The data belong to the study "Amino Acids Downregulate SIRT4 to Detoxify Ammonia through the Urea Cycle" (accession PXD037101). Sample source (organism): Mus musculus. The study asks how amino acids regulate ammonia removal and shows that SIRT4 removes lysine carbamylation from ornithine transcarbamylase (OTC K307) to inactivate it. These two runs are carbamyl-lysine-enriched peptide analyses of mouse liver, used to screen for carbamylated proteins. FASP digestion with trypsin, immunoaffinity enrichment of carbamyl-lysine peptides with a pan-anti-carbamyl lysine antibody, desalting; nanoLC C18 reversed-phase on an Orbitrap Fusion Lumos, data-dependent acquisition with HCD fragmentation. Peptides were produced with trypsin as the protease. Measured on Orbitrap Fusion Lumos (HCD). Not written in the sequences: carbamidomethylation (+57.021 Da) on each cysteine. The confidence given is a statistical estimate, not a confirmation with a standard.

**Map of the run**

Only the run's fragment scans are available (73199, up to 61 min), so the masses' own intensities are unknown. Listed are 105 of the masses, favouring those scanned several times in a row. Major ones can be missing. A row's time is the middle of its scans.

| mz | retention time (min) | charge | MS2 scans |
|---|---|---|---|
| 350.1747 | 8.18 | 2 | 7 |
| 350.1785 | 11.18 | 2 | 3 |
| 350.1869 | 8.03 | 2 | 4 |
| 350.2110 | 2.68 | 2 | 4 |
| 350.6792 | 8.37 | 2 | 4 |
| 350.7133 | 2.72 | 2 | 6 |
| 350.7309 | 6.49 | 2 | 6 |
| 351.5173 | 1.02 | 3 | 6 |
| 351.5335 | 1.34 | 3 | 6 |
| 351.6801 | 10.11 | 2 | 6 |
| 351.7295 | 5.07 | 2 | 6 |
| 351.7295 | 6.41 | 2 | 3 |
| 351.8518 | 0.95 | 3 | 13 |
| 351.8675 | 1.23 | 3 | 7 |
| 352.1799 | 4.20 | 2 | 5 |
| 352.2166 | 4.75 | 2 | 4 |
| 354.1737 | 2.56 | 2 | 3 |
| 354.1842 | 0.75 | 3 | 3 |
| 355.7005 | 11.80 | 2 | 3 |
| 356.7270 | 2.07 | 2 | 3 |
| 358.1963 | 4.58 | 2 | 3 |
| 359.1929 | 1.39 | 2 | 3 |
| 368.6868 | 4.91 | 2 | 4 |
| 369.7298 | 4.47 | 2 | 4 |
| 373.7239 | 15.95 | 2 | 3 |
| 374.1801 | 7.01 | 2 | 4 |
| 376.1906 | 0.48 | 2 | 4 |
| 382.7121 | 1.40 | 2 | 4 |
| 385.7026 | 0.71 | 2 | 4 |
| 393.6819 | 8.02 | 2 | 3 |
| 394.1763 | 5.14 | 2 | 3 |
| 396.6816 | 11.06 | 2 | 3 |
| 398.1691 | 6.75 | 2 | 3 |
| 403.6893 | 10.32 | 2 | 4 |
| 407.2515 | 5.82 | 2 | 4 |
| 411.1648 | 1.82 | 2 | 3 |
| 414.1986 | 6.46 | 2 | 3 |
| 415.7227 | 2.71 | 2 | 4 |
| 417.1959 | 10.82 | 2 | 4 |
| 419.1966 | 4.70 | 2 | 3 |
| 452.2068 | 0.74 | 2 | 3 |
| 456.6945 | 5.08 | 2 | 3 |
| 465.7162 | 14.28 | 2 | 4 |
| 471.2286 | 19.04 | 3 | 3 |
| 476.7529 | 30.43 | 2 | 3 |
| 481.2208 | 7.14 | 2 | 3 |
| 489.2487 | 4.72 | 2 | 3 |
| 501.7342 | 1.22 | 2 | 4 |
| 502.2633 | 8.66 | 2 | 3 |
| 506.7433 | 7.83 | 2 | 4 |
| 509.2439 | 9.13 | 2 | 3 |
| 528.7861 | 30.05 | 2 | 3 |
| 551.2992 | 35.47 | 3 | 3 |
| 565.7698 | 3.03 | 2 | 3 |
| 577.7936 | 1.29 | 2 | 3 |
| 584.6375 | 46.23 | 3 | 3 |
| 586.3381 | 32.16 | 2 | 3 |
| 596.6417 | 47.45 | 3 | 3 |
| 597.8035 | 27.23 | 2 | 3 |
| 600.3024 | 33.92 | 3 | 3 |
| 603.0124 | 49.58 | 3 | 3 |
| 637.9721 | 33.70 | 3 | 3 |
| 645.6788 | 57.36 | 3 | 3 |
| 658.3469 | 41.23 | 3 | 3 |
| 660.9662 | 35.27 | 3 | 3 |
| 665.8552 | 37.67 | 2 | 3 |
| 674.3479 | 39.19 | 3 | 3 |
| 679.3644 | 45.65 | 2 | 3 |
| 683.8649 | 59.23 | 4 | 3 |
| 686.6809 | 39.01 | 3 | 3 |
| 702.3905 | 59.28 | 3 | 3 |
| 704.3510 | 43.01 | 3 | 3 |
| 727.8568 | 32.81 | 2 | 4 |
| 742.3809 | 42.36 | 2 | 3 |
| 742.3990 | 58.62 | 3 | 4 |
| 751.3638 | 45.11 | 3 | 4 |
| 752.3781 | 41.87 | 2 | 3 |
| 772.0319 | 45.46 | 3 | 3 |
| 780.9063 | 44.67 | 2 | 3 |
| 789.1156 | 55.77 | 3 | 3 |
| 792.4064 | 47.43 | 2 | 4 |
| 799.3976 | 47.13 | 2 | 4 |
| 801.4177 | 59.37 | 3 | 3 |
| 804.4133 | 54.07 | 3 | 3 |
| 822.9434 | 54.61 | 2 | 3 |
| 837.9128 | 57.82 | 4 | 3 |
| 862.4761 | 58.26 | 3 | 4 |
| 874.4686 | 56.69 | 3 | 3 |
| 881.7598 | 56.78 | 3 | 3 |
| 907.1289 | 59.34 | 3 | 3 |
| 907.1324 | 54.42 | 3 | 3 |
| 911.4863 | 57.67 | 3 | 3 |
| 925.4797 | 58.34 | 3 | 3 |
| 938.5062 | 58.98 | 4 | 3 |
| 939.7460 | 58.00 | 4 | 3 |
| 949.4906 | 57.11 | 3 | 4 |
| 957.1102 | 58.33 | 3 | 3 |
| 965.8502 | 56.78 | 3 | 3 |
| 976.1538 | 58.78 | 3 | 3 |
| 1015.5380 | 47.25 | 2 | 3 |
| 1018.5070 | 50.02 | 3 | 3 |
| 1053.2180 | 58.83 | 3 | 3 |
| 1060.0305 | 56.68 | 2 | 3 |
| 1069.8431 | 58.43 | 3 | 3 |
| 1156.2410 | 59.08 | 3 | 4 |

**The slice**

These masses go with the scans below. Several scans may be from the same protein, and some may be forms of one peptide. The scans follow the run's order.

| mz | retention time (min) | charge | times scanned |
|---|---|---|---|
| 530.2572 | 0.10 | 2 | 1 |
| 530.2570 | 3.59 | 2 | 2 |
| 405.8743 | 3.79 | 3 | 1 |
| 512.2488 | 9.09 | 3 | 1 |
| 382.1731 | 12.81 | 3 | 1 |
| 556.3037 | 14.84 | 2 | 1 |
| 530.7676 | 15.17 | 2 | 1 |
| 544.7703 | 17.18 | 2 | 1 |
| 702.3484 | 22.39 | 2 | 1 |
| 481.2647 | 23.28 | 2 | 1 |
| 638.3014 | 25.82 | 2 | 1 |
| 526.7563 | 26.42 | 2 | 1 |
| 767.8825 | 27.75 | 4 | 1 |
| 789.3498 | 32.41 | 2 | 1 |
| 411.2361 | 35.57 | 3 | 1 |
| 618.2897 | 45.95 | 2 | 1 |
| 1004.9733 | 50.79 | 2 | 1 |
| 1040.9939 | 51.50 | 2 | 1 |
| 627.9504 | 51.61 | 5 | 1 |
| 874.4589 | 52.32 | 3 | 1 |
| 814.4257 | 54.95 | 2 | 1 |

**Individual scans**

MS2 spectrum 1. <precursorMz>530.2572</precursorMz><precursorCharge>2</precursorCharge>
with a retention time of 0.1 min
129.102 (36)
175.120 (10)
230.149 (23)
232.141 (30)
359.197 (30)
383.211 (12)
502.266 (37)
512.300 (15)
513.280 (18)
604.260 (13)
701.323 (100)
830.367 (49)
Peaks accounted for: 175.120 y1 +R; 232.141 y2 +G; 604.260 y6; 701.323 y7 +P; 830.367 y8 +E; 230.149 b2 +TK; 359.197 b3 +E
Peptide call: TKEPAGEN(+0.98)GR (0.95)
Protein: NADPH--cytochrome P450 reductase (Por, P37040)

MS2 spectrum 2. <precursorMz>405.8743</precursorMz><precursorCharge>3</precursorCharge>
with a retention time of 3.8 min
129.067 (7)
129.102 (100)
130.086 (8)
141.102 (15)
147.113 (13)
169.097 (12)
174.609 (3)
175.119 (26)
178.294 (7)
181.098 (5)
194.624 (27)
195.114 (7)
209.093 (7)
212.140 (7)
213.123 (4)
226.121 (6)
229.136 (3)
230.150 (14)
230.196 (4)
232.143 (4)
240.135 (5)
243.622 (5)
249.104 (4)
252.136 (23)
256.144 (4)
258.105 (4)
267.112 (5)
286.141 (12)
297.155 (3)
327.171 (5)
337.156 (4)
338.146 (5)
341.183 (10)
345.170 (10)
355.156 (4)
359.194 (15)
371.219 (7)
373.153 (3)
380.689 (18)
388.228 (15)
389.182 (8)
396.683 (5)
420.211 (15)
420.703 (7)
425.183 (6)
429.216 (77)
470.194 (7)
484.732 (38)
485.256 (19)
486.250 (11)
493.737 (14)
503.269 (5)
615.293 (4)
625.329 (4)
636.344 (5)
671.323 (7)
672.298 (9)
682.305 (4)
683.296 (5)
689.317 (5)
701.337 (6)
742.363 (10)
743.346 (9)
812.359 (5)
Compared with scan 1, this peptide measures about 156.10 Da heavier. The peaks in common include that scan's b2, b3 and y1.
Peaks accounted for: 175.119 y1 +R; 194.624 y3^2+ +GR; 503.269 y4 +N(+0.98); 252.136 y4^2+; 345.170 y6^2+ +GE; 380.689 y7^2+ +A; 429.216 y8^2+ +P; 493.737 y9^2+ +E; 230.150 b2 +TK; 359.194 b3 +E; 371.219 y3-NH3; 485.256 y4-H2O; 243.622 y4-NH3^2+; 671.323 y6-H2O; 742.363 y7-H2O; 743.346 y7-NH3; 420.211 y8-H2O^2+; 420.703 y8-NH3^2+; 484.732 y9-H2O^2+; 212.140 b2-H2O; 213.123 b2-NH3; 341.183 b3-H2O; 129.067 internal AG; 141.102 internal PA-CO; 169.097 internal PA; 226.121 internal PAG
Peptide call: TKEPAGEN(+0.98)GRR (0.98)
Protein: NADPH--cytochrome P450 reductase (Por, P37040)

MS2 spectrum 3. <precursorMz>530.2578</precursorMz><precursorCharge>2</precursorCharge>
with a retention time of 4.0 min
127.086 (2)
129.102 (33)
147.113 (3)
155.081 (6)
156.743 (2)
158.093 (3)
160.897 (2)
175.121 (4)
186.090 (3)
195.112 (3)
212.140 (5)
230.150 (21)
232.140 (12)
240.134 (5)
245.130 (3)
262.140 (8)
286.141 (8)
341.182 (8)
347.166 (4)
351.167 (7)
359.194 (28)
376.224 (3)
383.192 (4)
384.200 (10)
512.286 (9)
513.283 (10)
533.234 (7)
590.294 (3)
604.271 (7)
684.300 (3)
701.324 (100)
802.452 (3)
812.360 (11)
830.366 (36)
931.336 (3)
The same precursor as scan 1, but 4 min later. Shared peaks include scan 1's b2, b3, y1, y2, y6, y7 and y8.
Peaks accounted for: 175.121 y1 +R; 232.140 y2 +G; 347.166 y3 +N(+0.98); 533.234 y5 +GE; 604.271 y6 +A; 701.324 y7 +P; 351.167 y7^2+; 830.366 y8 +E; 230.150 b2 +TK; 359.194 b3 +E; 158.093 y1-NH3; 684.300 y7-NH3; 812.360 y8-H2O; 212.140 b2-H2O; 341.182 b3-H2O
Peptide call: TKEPAGEN(+0.98)GR (0.99)
Protein: NADPH--cytochrome P450 reductase (Por, P37040)

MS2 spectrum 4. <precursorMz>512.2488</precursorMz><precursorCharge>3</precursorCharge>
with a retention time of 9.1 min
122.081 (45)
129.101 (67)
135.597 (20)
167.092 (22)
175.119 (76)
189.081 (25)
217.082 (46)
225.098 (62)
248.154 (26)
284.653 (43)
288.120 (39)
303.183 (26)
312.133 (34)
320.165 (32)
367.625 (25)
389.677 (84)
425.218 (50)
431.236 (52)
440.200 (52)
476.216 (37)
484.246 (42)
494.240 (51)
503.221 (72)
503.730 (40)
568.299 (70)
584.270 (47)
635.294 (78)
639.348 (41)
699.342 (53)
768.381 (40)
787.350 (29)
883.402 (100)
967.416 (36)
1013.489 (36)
Peaks accounted for: 175.119 y1 +R; 303.183 y2 +Q; 431.236 y3 +Q; 568.299 y4 +H; 284.653 y4^2+; 320.165 y5^2+ +A; 768.381 y6 +E; 883.402 y7 +D; 635.294 y11^2+; 699.342 y12^2+ +K; 248.154 b2-H2O; 440.200 b8-NH3^2+; 217.082 internal SE; 288.120 internal SEA
Peptide call: HKSEAVDEAHQQR (0.99)
Protein: H-2 class I histocompatibility antigen, D-37 alpha chain (H2-T23, P06339)

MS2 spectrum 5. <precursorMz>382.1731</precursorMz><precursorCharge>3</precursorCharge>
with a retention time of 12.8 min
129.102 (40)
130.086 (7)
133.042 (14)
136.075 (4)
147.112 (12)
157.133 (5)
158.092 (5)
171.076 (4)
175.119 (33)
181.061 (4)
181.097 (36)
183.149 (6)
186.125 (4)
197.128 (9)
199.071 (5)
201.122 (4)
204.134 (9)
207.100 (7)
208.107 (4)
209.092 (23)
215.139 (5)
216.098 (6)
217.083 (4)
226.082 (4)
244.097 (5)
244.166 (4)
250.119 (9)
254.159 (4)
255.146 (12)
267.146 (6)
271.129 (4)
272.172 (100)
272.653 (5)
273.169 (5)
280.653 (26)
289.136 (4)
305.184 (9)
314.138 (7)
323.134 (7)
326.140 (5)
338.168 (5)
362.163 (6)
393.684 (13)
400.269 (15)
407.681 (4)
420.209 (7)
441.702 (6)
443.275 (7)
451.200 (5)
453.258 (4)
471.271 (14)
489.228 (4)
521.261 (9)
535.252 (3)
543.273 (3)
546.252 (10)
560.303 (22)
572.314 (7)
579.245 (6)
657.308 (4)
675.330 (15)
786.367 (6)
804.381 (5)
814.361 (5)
Peaks accounted for: 175.119 y1 +R; 272.172 y2 +P; 400.269 y3 +K; 560.303 y4 +C; 280.653 y4^2+; 675.330 y5 +D; 338.168 y5^2+; 804.381 y6 +E; 158.092 y1-NH3; 255.146 y2-NH3; 543.273 y4-NH3; 657.308 y5-H2O; 786.367 y6-H2O; 393.684 y6-H2O^2+; 451.200 y7-NH3^2+; 209.092 b2-H2O; 323.134 b3-H2O; 216.098 internal NE-CO; 226.082 internal NE-H2O; 244.097 internal NE; 289.136 internal CK; 133.042 imm. C(cam)
Peptide call: EPNEDCKPR (0.99)
Protein: Catenin delta-1 (Ctnnd1, P30999)

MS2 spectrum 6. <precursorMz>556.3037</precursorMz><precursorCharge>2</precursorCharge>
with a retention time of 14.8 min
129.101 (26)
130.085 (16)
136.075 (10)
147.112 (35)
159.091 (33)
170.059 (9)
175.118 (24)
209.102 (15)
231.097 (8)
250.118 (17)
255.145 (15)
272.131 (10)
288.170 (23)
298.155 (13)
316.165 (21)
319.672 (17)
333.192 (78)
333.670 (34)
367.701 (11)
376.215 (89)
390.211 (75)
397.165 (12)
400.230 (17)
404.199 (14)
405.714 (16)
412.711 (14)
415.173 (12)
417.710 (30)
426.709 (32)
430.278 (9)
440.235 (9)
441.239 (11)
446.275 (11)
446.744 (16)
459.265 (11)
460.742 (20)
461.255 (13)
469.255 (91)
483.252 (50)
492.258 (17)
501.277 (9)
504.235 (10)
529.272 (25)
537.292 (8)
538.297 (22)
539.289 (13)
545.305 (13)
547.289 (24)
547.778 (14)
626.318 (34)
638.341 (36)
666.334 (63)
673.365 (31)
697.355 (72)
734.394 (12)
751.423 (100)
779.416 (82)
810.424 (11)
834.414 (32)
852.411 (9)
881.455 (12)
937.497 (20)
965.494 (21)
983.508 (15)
Peaks accounted for: 147.112 y1 +K; 333.192 y2 +W; 446.275 y3 +L; 272.131 b2 +RD; 400.230 b3 +K; 529.272 b4 +E; 666.334 b5 +H; 333.670 b5^2+; 779.416 b6 +L; 390.211 b6^2+; 965.494 b7 +W; 483.252 b7^2+; 129.101 y1-H2O; 130.085 y1-NH3; 316.165 y2-NH3; 937.497 y7-H2O; 501.277 a4; 638.341 a5; 751.423 a6; 159.091 imm. W
Peptide call: RDKEHLWK (0.99)
Protein: NADPH--cytochrome P450 reductase (Por, P37040)

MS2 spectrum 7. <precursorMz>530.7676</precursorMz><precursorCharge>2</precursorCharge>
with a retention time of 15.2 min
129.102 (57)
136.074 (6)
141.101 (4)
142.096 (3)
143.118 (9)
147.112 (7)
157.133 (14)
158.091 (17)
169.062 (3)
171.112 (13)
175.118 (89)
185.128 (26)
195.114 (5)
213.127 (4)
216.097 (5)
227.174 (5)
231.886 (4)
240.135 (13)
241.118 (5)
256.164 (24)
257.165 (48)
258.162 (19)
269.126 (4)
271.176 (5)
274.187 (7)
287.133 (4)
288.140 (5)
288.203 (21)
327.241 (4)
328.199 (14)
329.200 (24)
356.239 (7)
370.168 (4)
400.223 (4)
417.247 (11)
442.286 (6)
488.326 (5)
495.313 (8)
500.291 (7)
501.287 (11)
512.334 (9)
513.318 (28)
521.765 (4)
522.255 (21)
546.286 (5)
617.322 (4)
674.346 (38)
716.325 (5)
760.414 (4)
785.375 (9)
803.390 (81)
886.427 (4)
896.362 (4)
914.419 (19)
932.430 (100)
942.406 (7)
Peaks accounted for: 175.118 y1 +R; 288.203 y2 +L; 417.247 y3 +E; 546.286 y4 +E; 617.322 y5 +A; 674.346 y6 +G; 803.390 y7 +E; 932.430 y8 +E; 886.427 b8; 158.091 y1-NH3; 271.176 y2-NH3; 400.223 y3-NH3; 785.375 y7-H2O; 914.419 y8-H2O; 240.135 b2-H2O; 241.118 b2-NH3; 370.168 b3-NH3; 521.765 p-H2O^2+; 522.255 p-NH3^2+
Peptide call: KEEGAEELR (0.99)
Protein: Cis-retinol/3alpha hydroxysterol short-chain dehydrogenase-like protein (Rdh16f2, Q8K3M1)

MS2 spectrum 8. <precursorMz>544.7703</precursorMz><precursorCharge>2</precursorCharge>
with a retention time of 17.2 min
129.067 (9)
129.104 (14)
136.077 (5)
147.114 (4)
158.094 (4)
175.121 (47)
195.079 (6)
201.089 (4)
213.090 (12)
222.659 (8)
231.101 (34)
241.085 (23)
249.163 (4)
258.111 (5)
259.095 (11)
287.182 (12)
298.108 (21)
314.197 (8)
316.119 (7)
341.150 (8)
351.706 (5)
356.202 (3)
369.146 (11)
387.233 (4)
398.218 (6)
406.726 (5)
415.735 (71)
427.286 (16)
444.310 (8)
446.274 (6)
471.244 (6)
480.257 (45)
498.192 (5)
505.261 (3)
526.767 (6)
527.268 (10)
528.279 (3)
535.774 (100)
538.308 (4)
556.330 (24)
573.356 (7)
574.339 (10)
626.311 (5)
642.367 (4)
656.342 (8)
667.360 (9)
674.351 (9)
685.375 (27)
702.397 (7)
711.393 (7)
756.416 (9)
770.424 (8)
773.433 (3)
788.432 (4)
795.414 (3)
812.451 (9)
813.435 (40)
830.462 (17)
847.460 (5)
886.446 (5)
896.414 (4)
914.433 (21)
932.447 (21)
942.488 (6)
Peaks accounted for: 175.121 y1 +R; 444.310 y3 +LR; 573.356 y4 +E; 287.182 y4^2+; 702.397 y5 +E; 351.706 y5^2+; 773.433 y6 +A; 830.462 y7 +G; 415.735 y7^2+; 480.257 y8^2+ +E; 259.095 b2 +EE; 316.119 b3 +G; 914.433 b8; 158.094 y1-NH3; 314.197 y2-NH3; 427.286 y3-NH3; 556.330 y4-NH3; 685.375 y5-NH3; 756.416 y6-NH3; 812.451 y7-H2O; 813.435 y7-NH3; 406.726 y7-H2O^2+; 942.488 y8-NH3; 471.244 y8-H2O^2+; 241.085 b2-H2O; 298.108 b3-H2O; 369.146 b4-H2O; 498.192 b5-H2O; 896.414 b8-H2O; 231.101 a2; 535.774 p-H2O^2+; 129.067 internal GA; 201.089 internal AE; 258.111 internal EGA
Peptide call: EEGAEELRR (0.99)
Protein: Cis-retinol/3alpha hydroxysterol short-chain dehydrogenase-like protein (Rdh16f2, Q8K3M1)

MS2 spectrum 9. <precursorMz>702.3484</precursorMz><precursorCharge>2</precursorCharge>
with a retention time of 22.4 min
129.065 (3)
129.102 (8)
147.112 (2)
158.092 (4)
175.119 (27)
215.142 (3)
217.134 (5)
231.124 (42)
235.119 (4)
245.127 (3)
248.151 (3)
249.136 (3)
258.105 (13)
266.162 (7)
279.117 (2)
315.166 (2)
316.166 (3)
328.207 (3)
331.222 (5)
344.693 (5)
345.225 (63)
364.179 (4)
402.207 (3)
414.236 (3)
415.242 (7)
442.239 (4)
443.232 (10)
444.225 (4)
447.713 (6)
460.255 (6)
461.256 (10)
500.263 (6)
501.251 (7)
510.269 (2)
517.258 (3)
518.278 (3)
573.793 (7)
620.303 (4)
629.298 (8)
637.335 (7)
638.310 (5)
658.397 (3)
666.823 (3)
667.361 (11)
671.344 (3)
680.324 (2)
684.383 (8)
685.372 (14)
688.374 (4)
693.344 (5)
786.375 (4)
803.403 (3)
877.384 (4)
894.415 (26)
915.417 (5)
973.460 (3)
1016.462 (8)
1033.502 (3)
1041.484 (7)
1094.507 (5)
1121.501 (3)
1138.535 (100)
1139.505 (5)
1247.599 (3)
Peaks accounted for: 175.119 y1 +R; 637.335 y5; 894.415 y7 +PC; 447.713 y7^2+; 1041.484 y8 +F; 1138.535 y9 +P; 638.310 y10^2+ +H; 266.162 b2 +KH; 158.092 y1-NH3; 620.303 y5-NH3; 877.384 y7-NH3; 1121.501 y9-NH3; 629.298 y10-H2O^2+; 248.151 b2-H2O; 249.136 b2-NH3; 693.344 p-H2O^2+
Peptide call: KHPFPCPTTYR (0.99)
Protein: NADPH--cytochrome P450 reductase (Por, P37040)

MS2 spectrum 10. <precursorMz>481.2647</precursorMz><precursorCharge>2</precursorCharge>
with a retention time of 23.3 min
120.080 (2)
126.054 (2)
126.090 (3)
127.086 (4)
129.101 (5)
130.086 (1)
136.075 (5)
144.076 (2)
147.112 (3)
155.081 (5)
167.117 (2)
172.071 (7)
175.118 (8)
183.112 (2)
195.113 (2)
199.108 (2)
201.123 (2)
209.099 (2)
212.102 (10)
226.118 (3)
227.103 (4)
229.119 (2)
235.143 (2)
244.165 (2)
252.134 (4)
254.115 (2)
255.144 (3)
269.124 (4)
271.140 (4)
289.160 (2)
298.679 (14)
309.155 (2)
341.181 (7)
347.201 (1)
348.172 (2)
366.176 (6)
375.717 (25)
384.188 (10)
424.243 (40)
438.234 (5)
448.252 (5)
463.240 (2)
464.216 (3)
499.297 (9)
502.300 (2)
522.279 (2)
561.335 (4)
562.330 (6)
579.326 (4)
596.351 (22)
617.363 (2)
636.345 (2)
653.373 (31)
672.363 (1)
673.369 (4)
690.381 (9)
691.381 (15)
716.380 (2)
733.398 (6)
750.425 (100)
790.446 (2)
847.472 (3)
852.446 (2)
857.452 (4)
Peaks accounted for: 175.118 y1 +R; 289.160 y2 +N; 499.297 y4 +PI; 596.351 y5 +P; 298.679 y5^2+; 653.373 y6 +G; 750.425 y7 +P; 375.717 y7^2+; 847.472 y8 +P; 424.243 y8^2+; 212.102 b3 +GGP; 309.155 b4 +P; 366.176 b5 +G; 673.369 b8 +PPI; 579.326 y5-NH3; 636.345 y6-NH3; 733.398 y7-NH3; 127.086 internal GP-CO; 155.081 internal GP; 167.117 internal PP-CO; 195.113 internal PP; 252.134 internal GPP
Peptide call: GGPPGPPINR (0.99)
Protein: Eukaryotic translation initiation factor 4 gamma 1 (Eif4g1, Q6NZJ6)

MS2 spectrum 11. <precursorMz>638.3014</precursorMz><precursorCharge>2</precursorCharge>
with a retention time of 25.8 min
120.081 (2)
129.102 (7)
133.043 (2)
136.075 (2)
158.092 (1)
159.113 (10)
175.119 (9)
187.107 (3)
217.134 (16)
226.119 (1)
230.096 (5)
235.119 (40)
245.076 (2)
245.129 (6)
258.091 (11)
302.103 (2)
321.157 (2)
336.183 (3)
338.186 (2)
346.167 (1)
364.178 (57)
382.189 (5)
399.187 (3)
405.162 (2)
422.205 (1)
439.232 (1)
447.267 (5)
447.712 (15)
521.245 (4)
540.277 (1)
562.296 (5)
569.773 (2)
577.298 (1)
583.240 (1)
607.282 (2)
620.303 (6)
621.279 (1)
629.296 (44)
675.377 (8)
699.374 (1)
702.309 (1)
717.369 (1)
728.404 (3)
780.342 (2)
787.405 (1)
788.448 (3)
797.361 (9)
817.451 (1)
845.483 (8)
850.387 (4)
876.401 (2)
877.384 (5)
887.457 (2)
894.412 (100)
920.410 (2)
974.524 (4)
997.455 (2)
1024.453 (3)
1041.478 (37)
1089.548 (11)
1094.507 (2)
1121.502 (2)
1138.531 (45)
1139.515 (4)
Relative to scan 9, the neutral mass is about 128.09 Da lighter. Recurring here: scan 9's y1, y7, y7^2+, y8 and y9.
Peaks accounted for: 175.119 y1 +R; 338.186 y2 +Y; 439.232 y3 +T; 540.277 y4 +T; 797.361 y6 +CP; 399.187 y6^2+; 894.412 y7 +P; 447.712 y7^2+; 1041.478 y8 +F; 521.245 y8^2+; 1138.531 y9 +P; 569.773 y9^2+; 235.119 b2 +HP; 382.189 b3 +F; 158.092 y1-NH3; 321.157 y2-NH3; 422.205 y3-NH3; 620.303 y5-NH3; 780.342 y6-NH3; 876.401 y7-H2O; 877.384 y7-NH3; 1024.453 y8-NH3; 1121.502 y9-NH3; 364.178 b3-H2O; 920.410 b8-H2O; 629.296 p-H2O^2+; 217.134 internal PF-CO; 230.096 internal PC-CO; 245.129 internal PF; 258.091 internal PC; 405.162 internal FPC; 120.081 imm. F; 133.043 imm. C(cam); 136.075 imm. Y
Peptide call: HPFPCPTTYR (0.99)
Protein: NADPH--cytochrome P450 reductase (Por, P37040)

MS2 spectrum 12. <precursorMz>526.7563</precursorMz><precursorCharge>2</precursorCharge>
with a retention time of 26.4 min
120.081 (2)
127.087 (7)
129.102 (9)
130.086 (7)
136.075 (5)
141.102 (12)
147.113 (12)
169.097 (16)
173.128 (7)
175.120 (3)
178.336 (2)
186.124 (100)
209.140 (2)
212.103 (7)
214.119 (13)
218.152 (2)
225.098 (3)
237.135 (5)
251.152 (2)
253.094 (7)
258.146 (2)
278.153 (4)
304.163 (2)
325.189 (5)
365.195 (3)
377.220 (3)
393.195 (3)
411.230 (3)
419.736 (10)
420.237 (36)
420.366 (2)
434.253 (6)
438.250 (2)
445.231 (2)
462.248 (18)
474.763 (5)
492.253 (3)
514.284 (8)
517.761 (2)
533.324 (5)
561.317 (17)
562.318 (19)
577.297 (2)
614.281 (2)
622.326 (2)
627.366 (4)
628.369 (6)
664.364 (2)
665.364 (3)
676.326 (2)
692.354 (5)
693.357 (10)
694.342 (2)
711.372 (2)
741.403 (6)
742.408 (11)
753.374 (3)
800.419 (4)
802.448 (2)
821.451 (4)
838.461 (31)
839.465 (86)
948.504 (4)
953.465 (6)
Peaks accounted for: 147.113 y1 +K; 800.419 y6; 253.094 b2 +DH; 614.281 b5 +TFL; 129.102 y1-H2O; 130.086 y1-NH3; 258.146 y2-H2O; 225.098 a2; 517.761 p-H2O^2+; 120.081 imm. F; 136.075 imm. Y
Peptide call: DHTFLYEK (0.85)
Protein: Ergosterol biosynthetic protein 28 homolog (Erg28, Q9ERY9)
Probable second peptide in the scan: NVPNLHVMK [z=2] - 214.119 b2; 278.153 y2; 377.220 y3; 514.284 y4; 627.366 y5; 741.403 y6; 838.461 y7

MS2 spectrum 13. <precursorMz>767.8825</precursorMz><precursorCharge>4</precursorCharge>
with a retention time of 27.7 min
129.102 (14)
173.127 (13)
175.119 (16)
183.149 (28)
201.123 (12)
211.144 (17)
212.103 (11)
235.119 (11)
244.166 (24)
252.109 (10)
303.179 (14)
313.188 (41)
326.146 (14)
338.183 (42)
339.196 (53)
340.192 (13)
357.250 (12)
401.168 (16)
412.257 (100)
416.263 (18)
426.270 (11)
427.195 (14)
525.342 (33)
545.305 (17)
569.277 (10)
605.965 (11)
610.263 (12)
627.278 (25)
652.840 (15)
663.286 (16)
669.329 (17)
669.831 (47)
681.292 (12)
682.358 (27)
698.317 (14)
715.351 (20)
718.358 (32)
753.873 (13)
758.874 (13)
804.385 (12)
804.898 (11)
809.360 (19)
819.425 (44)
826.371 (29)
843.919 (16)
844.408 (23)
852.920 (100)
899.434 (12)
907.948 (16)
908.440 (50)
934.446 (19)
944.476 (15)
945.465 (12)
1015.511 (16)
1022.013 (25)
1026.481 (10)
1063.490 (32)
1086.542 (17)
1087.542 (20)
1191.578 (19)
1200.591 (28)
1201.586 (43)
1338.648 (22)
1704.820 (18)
Peaks accounted for: 175.119 y1 +R; 303.179 y3 +GA; 416.263 y4 +I; 545.305 y5 +E; 682.358 y6 +H; 819.425 y7 +H; 934.446 y8 +D; 1063.490 y9 +E; 1191.578 y10 +K; 652.840 y11^2+ +L; 753.873 y13^2+ +SD; 804.385 y14^2+ +T; 1704.820 y15 +P; 852.920 y15^2+; 1022.013 y18^2+ +PLQ; 201.123 b2 +VT; 1026.481 b10; 843.919 y15-H2O^2+; 844.408 y15-NH3^2+; 907.948 y16-H2O^2+; 908.440 y16-NH3^2+; 173.127 a2; 326.146 internal PNN; 401.168 internal PTSD; 427.195 internal TPNN
Peptide call: VTPNNTAEAQPLQPTSDLKEDHHEIGAR (0.99)
Protein: Torsin-1A-interacting protein 2 (Tor1aip2, Q8BYU6)

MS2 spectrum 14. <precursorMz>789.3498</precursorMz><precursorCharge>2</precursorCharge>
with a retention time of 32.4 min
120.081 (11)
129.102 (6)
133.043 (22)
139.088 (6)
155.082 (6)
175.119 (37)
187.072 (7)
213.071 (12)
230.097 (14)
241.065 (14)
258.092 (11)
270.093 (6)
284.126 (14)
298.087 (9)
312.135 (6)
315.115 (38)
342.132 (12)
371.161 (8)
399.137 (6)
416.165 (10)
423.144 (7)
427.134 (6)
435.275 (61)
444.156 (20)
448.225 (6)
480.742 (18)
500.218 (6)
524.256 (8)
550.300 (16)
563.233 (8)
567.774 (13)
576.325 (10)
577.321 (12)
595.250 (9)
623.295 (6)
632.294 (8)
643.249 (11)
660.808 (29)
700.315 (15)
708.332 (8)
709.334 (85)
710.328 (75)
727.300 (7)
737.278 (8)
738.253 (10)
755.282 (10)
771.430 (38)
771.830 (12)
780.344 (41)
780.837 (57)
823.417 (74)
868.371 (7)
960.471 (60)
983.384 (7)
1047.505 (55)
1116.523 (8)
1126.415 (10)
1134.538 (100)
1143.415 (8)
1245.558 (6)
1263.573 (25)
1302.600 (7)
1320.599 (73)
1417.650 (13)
Peaks accounted for: 175.119 y1 +R; 435.275 y3 +FI; 550.300 y4 +D; 710.328 y5 +C; 823.417 y6 +I; 960.471 y7 +H; 480.742 y7^2+; 1047.505 y8 +S; 524.256 y8^2+; 1134.538 y9 +S; 567.774 y9^2+; 1263.573 y10 +E; 632.294 y10^2+; 1320.599 y11 +G; 660.808 y11^2+; 1417.650 y12 +P; 709.334 y12^2+; 258.092 b2 +CP; 315.115 b3 +G; 444.156 b4 +E; 755.282 b7 +SSH; 868.371 b8 +I; 1143.415 b10 +CD; 1116.523 y9-H2O; 1245.558 y10-H2O; 623.295 y10-H2O^2+; 1302.600 y11-H2O; 700.315 y12-H2O^2+; 737.278 b7-H2O; 133.043 a1; 230.097 a2; 416.165 a4; 780.344 p-H2O^2+; 780.837 p-NH3^2+; 155.082 internal PG; 187.072 internal GE; 284.126 internal PGE; 595.250 internal PGESSH; 120.081 imm. F
Peptide call: CPGESSHICDFIR (0.90)
Protein: Palmitoyl-protein thioesterase 1 (Ppt1, O88531)

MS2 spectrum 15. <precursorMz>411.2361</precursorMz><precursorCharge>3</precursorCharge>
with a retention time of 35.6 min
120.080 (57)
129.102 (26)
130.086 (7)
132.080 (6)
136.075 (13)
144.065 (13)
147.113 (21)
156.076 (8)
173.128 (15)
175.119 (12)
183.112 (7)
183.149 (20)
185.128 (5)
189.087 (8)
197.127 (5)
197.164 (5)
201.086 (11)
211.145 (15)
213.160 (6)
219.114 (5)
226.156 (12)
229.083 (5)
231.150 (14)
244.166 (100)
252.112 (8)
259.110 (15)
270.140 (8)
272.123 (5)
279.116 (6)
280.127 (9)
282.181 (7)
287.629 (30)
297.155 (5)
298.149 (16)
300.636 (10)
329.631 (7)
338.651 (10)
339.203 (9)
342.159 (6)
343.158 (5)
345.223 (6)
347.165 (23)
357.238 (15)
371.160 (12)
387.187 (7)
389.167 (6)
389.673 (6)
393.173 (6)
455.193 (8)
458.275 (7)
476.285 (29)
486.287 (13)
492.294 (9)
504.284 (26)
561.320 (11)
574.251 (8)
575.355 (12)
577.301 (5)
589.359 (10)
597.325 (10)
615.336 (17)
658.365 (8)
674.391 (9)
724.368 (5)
Peaks accounted for: 147.113 y1 +K; 244.166 y2 +P; 486.287 y4 +EL; 615.336 y5 +E; 504.284 b4; 129.102 y1-H2O; 130.086 y1-NH3; 226.156 y2-H2O; 597.325 y5-H2O; 211.145 b2-NH3; 339.203 b3-H2O; 476.285 a4; 120.080 imm. F
Peptide call: KVEFIEELPK (0.99)
Protein: Acyl-coenzyme A synthetase ACSM3, mitochondrial (Acsm3, Q3UNX5)

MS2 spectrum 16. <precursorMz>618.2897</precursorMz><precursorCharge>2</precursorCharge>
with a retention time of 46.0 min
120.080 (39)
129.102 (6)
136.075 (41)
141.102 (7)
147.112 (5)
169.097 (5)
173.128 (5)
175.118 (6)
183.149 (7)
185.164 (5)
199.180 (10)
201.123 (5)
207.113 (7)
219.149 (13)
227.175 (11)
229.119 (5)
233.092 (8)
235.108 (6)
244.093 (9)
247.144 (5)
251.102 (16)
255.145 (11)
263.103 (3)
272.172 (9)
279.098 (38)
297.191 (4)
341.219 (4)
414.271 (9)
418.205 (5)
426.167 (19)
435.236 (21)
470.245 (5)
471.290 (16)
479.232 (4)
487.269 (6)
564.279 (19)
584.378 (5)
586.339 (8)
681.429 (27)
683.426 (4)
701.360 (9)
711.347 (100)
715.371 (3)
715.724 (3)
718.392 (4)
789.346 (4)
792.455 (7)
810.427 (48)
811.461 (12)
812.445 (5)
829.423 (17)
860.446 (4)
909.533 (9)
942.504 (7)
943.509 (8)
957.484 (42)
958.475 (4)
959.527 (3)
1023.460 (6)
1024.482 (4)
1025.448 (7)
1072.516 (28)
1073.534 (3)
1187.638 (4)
Peaks accounted for: 175.118 y1 +R; 272.172 y2 +P; 435.236 y3 +Y; 564.279 y4 +E; 711.347 y5 +F; 957.484 y7 +FV; 1072.516 y8 +D; 279.098 b2 +YD; 426.167 b3 +F; 255.145 y2-NH3; 418.205 y3-NH3; 470.245 y7-H2O^2+; 251.102 a2; 219.149 internal FV-CO; 235.108 internal DF-CO; 247.144 internal FV; 263.103 internal DF; 120.080 imm. F; 136.075 imm. Y
Peptide call: YDFVFEYPR (0.90)
Protein: UDP-glucuronosyltransferase 1A6 (Ugt1a6, Q64435)

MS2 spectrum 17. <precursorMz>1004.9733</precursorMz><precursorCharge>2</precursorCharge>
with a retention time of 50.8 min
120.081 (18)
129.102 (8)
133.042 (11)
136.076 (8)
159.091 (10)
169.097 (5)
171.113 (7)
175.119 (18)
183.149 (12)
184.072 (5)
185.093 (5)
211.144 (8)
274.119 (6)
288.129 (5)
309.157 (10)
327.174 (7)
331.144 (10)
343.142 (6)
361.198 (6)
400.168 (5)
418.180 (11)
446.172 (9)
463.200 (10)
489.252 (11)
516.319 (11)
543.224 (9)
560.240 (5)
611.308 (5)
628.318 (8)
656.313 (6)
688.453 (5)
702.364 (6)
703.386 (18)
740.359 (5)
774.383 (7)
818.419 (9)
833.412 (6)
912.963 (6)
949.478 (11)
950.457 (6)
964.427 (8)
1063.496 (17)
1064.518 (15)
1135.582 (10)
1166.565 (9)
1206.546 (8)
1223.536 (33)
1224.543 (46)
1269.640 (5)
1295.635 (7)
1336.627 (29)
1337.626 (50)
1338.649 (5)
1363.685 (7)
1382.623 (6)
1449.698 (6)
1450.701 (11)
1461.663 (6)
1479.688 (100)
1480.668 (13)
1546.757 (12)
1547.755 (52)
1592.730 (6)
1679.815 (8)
Peaks accounted for: 175.119 y1 +R; 361.198 y2 +W; 489.252 y3 +Q; 703.386 y5 +TI; 818.419 y6 +D; 1063.496 y8 +NM; 1223.536 y9 +C; 1336.627 y10 +L; 1449.698 y11 +I; 1546.757 y12 +P; 463.200 b4; 560.240 b5 +P; 331.144 b3-H2O; 446.172 b4-NH3; 543.224 b5-NH3; 656.313 b6-NH3; 120.081 imm. F; 133.042 imm. C(cam); 159.091 imm. W; 1224.543 y9 iso1
Peptide call: FSNNPILCNMDTIQWR (0.99)
Protein: Epidermal growth factor receptor (Egfr, Q01279)

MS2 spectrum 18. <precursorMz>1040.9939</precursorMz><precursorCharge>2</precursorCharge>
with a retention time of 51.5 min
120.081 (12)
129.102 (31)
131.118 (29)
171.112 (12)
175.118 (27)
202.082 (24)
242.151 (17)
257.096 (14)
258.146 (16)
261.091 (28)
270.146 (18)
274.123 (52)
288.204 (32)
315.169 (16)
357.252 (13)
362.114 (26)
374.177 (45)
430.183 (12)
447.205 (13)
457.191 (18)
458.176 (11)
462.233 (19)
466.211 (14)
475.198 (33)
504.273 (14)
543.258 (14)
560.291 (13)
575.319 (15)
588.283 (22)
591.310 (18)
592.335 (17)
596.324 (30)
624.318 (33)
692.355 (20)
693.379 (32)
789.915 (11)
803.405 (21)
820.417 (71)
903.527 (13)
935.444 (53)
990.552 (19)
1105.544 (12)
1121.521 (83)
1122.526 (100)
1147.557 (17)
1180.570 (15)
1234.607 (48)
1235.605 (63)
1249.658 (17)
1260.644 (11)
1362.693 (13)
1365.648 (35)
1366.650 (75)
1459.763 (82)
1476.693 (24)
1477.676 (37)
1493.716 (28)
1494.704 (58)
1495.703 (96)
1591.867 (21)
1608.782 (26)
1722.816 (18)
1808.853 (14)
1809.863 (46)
Peaks accounted for: 175.118 y1 +R; 288.204 y2 +I; 504.273 y4 +SE; 591.310 y5 +S; 692.355 y6 +T; 820.417 y7 +Q; 935.444 y8 +D; 1121.521 y9 +W; 1234.607 y10 +L; 1365.648 y11 +M; 1493.716 y12 +Q; 274.123 b2 +LC; 475.198 b4 +SN; 588.283 b5 +I; 1476.693 y12-NH3; 457.191 b4-H2O; 458.176 b4-NH3; 447.205 a4; 560.291 a5; 315.169 internal SNI; 362.114 internal CSN; 543.258 internal LWDQ; 1122.526 y9 iso1; 1235.605 y10 iso1
Peptide call: LCSNIQMLWDQTSSEIR (0.99)
Protein: Cis-retinol/3alpha hydroxysterol short-chain dehydrogenase-like protein (Rdh16f2, Q8K3M1)

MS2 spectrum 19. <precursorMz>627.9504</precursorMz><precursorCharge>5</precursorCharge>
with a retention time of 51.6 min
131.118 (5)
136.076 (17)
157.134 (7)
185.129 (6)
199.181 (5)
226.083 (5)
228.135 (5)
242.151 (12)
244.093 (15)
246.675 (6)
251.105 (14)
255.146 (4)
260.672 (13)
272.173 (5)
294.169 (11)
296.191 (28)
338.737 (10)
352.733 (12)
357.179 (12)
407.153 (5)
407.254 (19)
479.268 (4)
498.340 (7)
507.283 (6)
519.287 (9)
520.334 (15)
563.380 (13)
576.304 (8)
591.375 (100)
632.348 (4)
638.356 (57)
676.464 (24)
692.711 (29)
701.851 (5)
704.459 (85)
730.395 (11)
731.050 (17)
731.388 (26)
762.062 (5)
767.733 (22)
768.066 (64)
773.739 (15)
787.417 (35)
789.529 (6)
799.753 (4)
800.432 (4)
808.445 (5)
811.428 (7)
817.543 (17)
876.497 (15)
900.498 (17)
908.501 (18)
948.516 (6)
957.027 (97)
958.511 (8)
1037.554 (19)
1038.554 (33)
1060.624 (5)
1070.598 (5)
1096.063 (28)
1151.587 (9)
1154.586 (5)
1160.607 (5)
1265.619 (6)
Peaks accounted for: 272.173 y2 +PR; 498.340 y4 +LL; 787.417 y6 +CE; 900.498 y7 +L; 1037.554 y8 +H; 519.287 y8^2+; 730.395 y12^2+; 808.445 y13^2+ +R; 908.501 y15^2+ +SL; 957.027 y16^2+ +P; 638.356 y16^3+; 1038.554 y17^2+ +Y; 692.711 y17^3+; 1096.063 y18^2+ +D; 731.050 y18^3+; 773.739 y19^3+ +Q; 811.428 y20^3+ +L; 294.169 b2 +RH; 407.254 b3 +I; 520.334 b4 +L; 260.672 b4^2+; 591.375 b5 +A; 296.191 b5^2+; 704.459 b6 +I; 352.733 b6^2+; 817.543 b7 +L; 1060.624 b9 +QD; 255.146 y2-NH3; 948.516 y16-NH3^2+; 1151.587 y19-NH3^2+; 563.380 a5; 676.464 a6; 157.134 internal LA-CO; 185.129 internal LA; 242.151 internal LQ; 244.093 internal QD; 357.179 internal LQD; 136.076 imm. Y; 731.388 y18^3+ iso1
Peptide call: RHILAILQDYPSLRPPIDHLCELLPR (0.99)
Protein: NADPH--cytochrome P450 reductase (Por, P37040)

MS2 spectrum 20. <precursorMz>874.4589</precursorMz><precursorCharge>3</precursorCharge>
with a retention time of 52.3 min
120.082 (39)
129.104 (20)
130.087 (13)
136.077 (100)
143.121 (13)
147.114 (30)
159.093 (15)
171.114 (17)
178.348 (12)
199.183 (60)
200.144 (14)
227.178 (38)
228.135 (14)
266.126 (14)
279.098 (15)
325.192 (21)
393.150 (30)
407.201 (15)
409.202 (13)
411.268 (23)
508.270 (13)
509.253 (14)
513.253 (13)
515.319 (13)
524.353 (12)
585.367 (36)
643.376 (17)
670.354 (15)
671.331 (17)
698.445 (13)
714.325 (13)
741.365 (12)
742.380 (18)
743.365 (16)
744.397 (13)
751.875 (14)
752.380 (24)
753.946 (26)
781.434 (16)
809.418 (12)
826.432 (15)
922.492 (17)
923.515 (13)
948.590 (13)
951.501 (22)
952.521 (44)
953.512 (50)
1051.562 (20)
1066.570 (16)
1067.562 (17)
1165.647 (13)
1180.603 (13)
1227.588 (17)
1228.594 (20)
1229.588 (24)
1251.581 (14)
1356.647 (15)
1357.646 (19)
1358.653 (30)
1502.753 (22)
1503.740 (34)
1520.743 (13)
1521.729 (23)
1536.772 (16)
Peaks accounted for: no assignments
Peptide call: no confident match

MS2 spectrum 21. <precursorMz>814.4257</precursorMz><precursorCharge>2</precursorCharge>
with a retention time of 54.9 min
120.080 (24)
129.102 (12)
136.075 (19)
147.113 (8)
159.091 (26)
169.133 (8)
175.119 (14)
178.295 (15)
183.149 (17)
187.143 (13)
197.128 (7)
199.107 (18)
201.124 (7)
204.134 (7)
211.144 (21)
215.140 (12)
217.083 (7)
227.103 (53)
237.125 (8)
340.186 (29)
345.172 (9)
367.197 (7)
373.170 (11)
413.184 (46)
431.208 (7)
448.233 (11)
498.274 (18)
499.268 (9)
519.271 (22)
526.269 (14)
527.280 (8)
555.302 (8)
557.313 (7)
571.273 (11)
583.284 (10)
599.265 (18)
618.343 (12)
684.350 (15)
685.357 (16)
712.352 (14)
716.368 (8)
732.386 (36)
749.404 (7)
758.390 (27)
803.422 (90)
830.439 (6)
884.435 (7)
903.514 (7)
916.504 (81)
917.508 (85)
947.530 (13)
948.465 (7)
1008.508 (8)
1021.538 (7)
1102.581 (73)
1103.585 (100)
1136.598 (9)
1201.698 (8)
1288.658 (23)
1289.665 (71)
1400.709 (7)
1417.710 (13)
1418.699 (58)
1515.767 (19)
Peaks accounted for: 175.119 y1 +R; 448.233 y3 +CL; 519.271 y4 +A; 618.343 y5 +V; 732.386 y6 +N; 803.422 y7 +A; 916.504 y8 +L; 1102.581 y9 +W; 1288.658 y10 +W; 1417.710 y11 +E; 211.144 b2 +IP; 340.186 b3 +E; 526.269 b4 +W; 712.352 b5 +W; 431.208 y3-NH3; 183.149 a2; 498.274 a4; 684.350 a5; 413.184 internal PEW; 599.265 internal PEWW; 159.091 imm. W; 917.508 y8 iso1; 1103.585 y9 iso1
Peptide call: IPEWWLANVACLR (0.99)
Protein: Acyl-coenzyme A synthetase ACSM3, mitochondrial (Acsm3, Q3UNX5)

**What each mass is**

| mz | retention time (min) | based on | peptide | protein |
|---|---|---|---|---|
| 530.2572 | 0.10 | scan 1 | TKEPAGEN(+0.98)GR | Por |
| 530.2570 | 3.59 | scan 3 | TKEPAGEN(+0.98)GR | Por |
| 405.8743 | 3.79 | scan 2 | TKEPAGEN(+0.98)GRR | Por |
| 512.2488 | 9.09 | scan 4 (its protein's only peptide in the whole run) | HKSEAVDEAHQQR | H2-T23 (rests on one peptide) |
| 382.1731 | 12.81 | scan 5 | EPNEDCKPR | Ctnnd1 |
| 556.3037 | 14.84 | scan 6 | RDKEHLWK | Por |
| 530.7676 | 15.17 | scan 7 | KEEGAEELR | Rdh16f2 |
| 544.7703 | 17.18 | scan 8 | EEGAEELRR | Rdh16f2 |
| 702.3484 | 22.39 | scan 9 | KHPFPCPTTYR | Por |
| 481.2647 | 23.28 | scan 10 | GGPPGPPINR | Eif4g1 |
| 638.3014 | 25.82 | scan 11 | HPFPCPTTYR | Por |
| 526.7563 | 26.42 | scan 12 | DHTFLYEK | Erg28 |
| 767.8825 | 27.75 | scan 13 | VTPNNTAEAQPLQPTSDLKEDHHEIGAR | Tor1aip2 |
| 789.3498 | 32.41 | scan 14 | CPGESSHICDFIR | Ppt1 |
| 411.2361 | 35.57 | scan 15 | KVEFIEELPK | Acsm3 |
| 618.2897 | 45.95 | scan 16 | YDFVFEYPR | Ugt1a6 |
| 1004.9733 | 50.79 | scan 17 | FSNNPILCNMDTIQWR | Egfr |
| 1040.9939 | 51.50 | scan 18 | LCSNIQMLWDQTSSEIR | Rdh16f2 |
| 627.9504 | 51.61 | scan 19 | RHILAILQDYPSLRPPIDHLCELLPR | Por |
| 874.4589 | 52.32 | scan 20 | unknown | - |
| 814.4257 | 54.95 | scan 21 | IPEWWLANVACLR | Acsm3 |

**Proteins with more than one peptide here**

- Scans 1, 2, 3, 6, 9, 11 and 19: 6 peptides of NADPH--cytochrome P450 reductase (Por, P37040). These scans cover residues 358-368, 425-450, 496-506 and 611-618 of its 678 residues.
- Scans 7, 8 and 18: 3 peptides of Cis-retinol/3alpha hydroxysterol short-chain dehydrogenase-like protein (Rdh16f2, Q8K3M1). These scans cover residues 62-71 and 220-236 of its 318 residues.
- Scans 15 and 21: 2 peptides of Acyl-coenzyme A synthetase ACSM3, mitochondrial (Acsm3, Q3UNX5). These scans cover residues 124-136 and 552-561 of its 580 residues.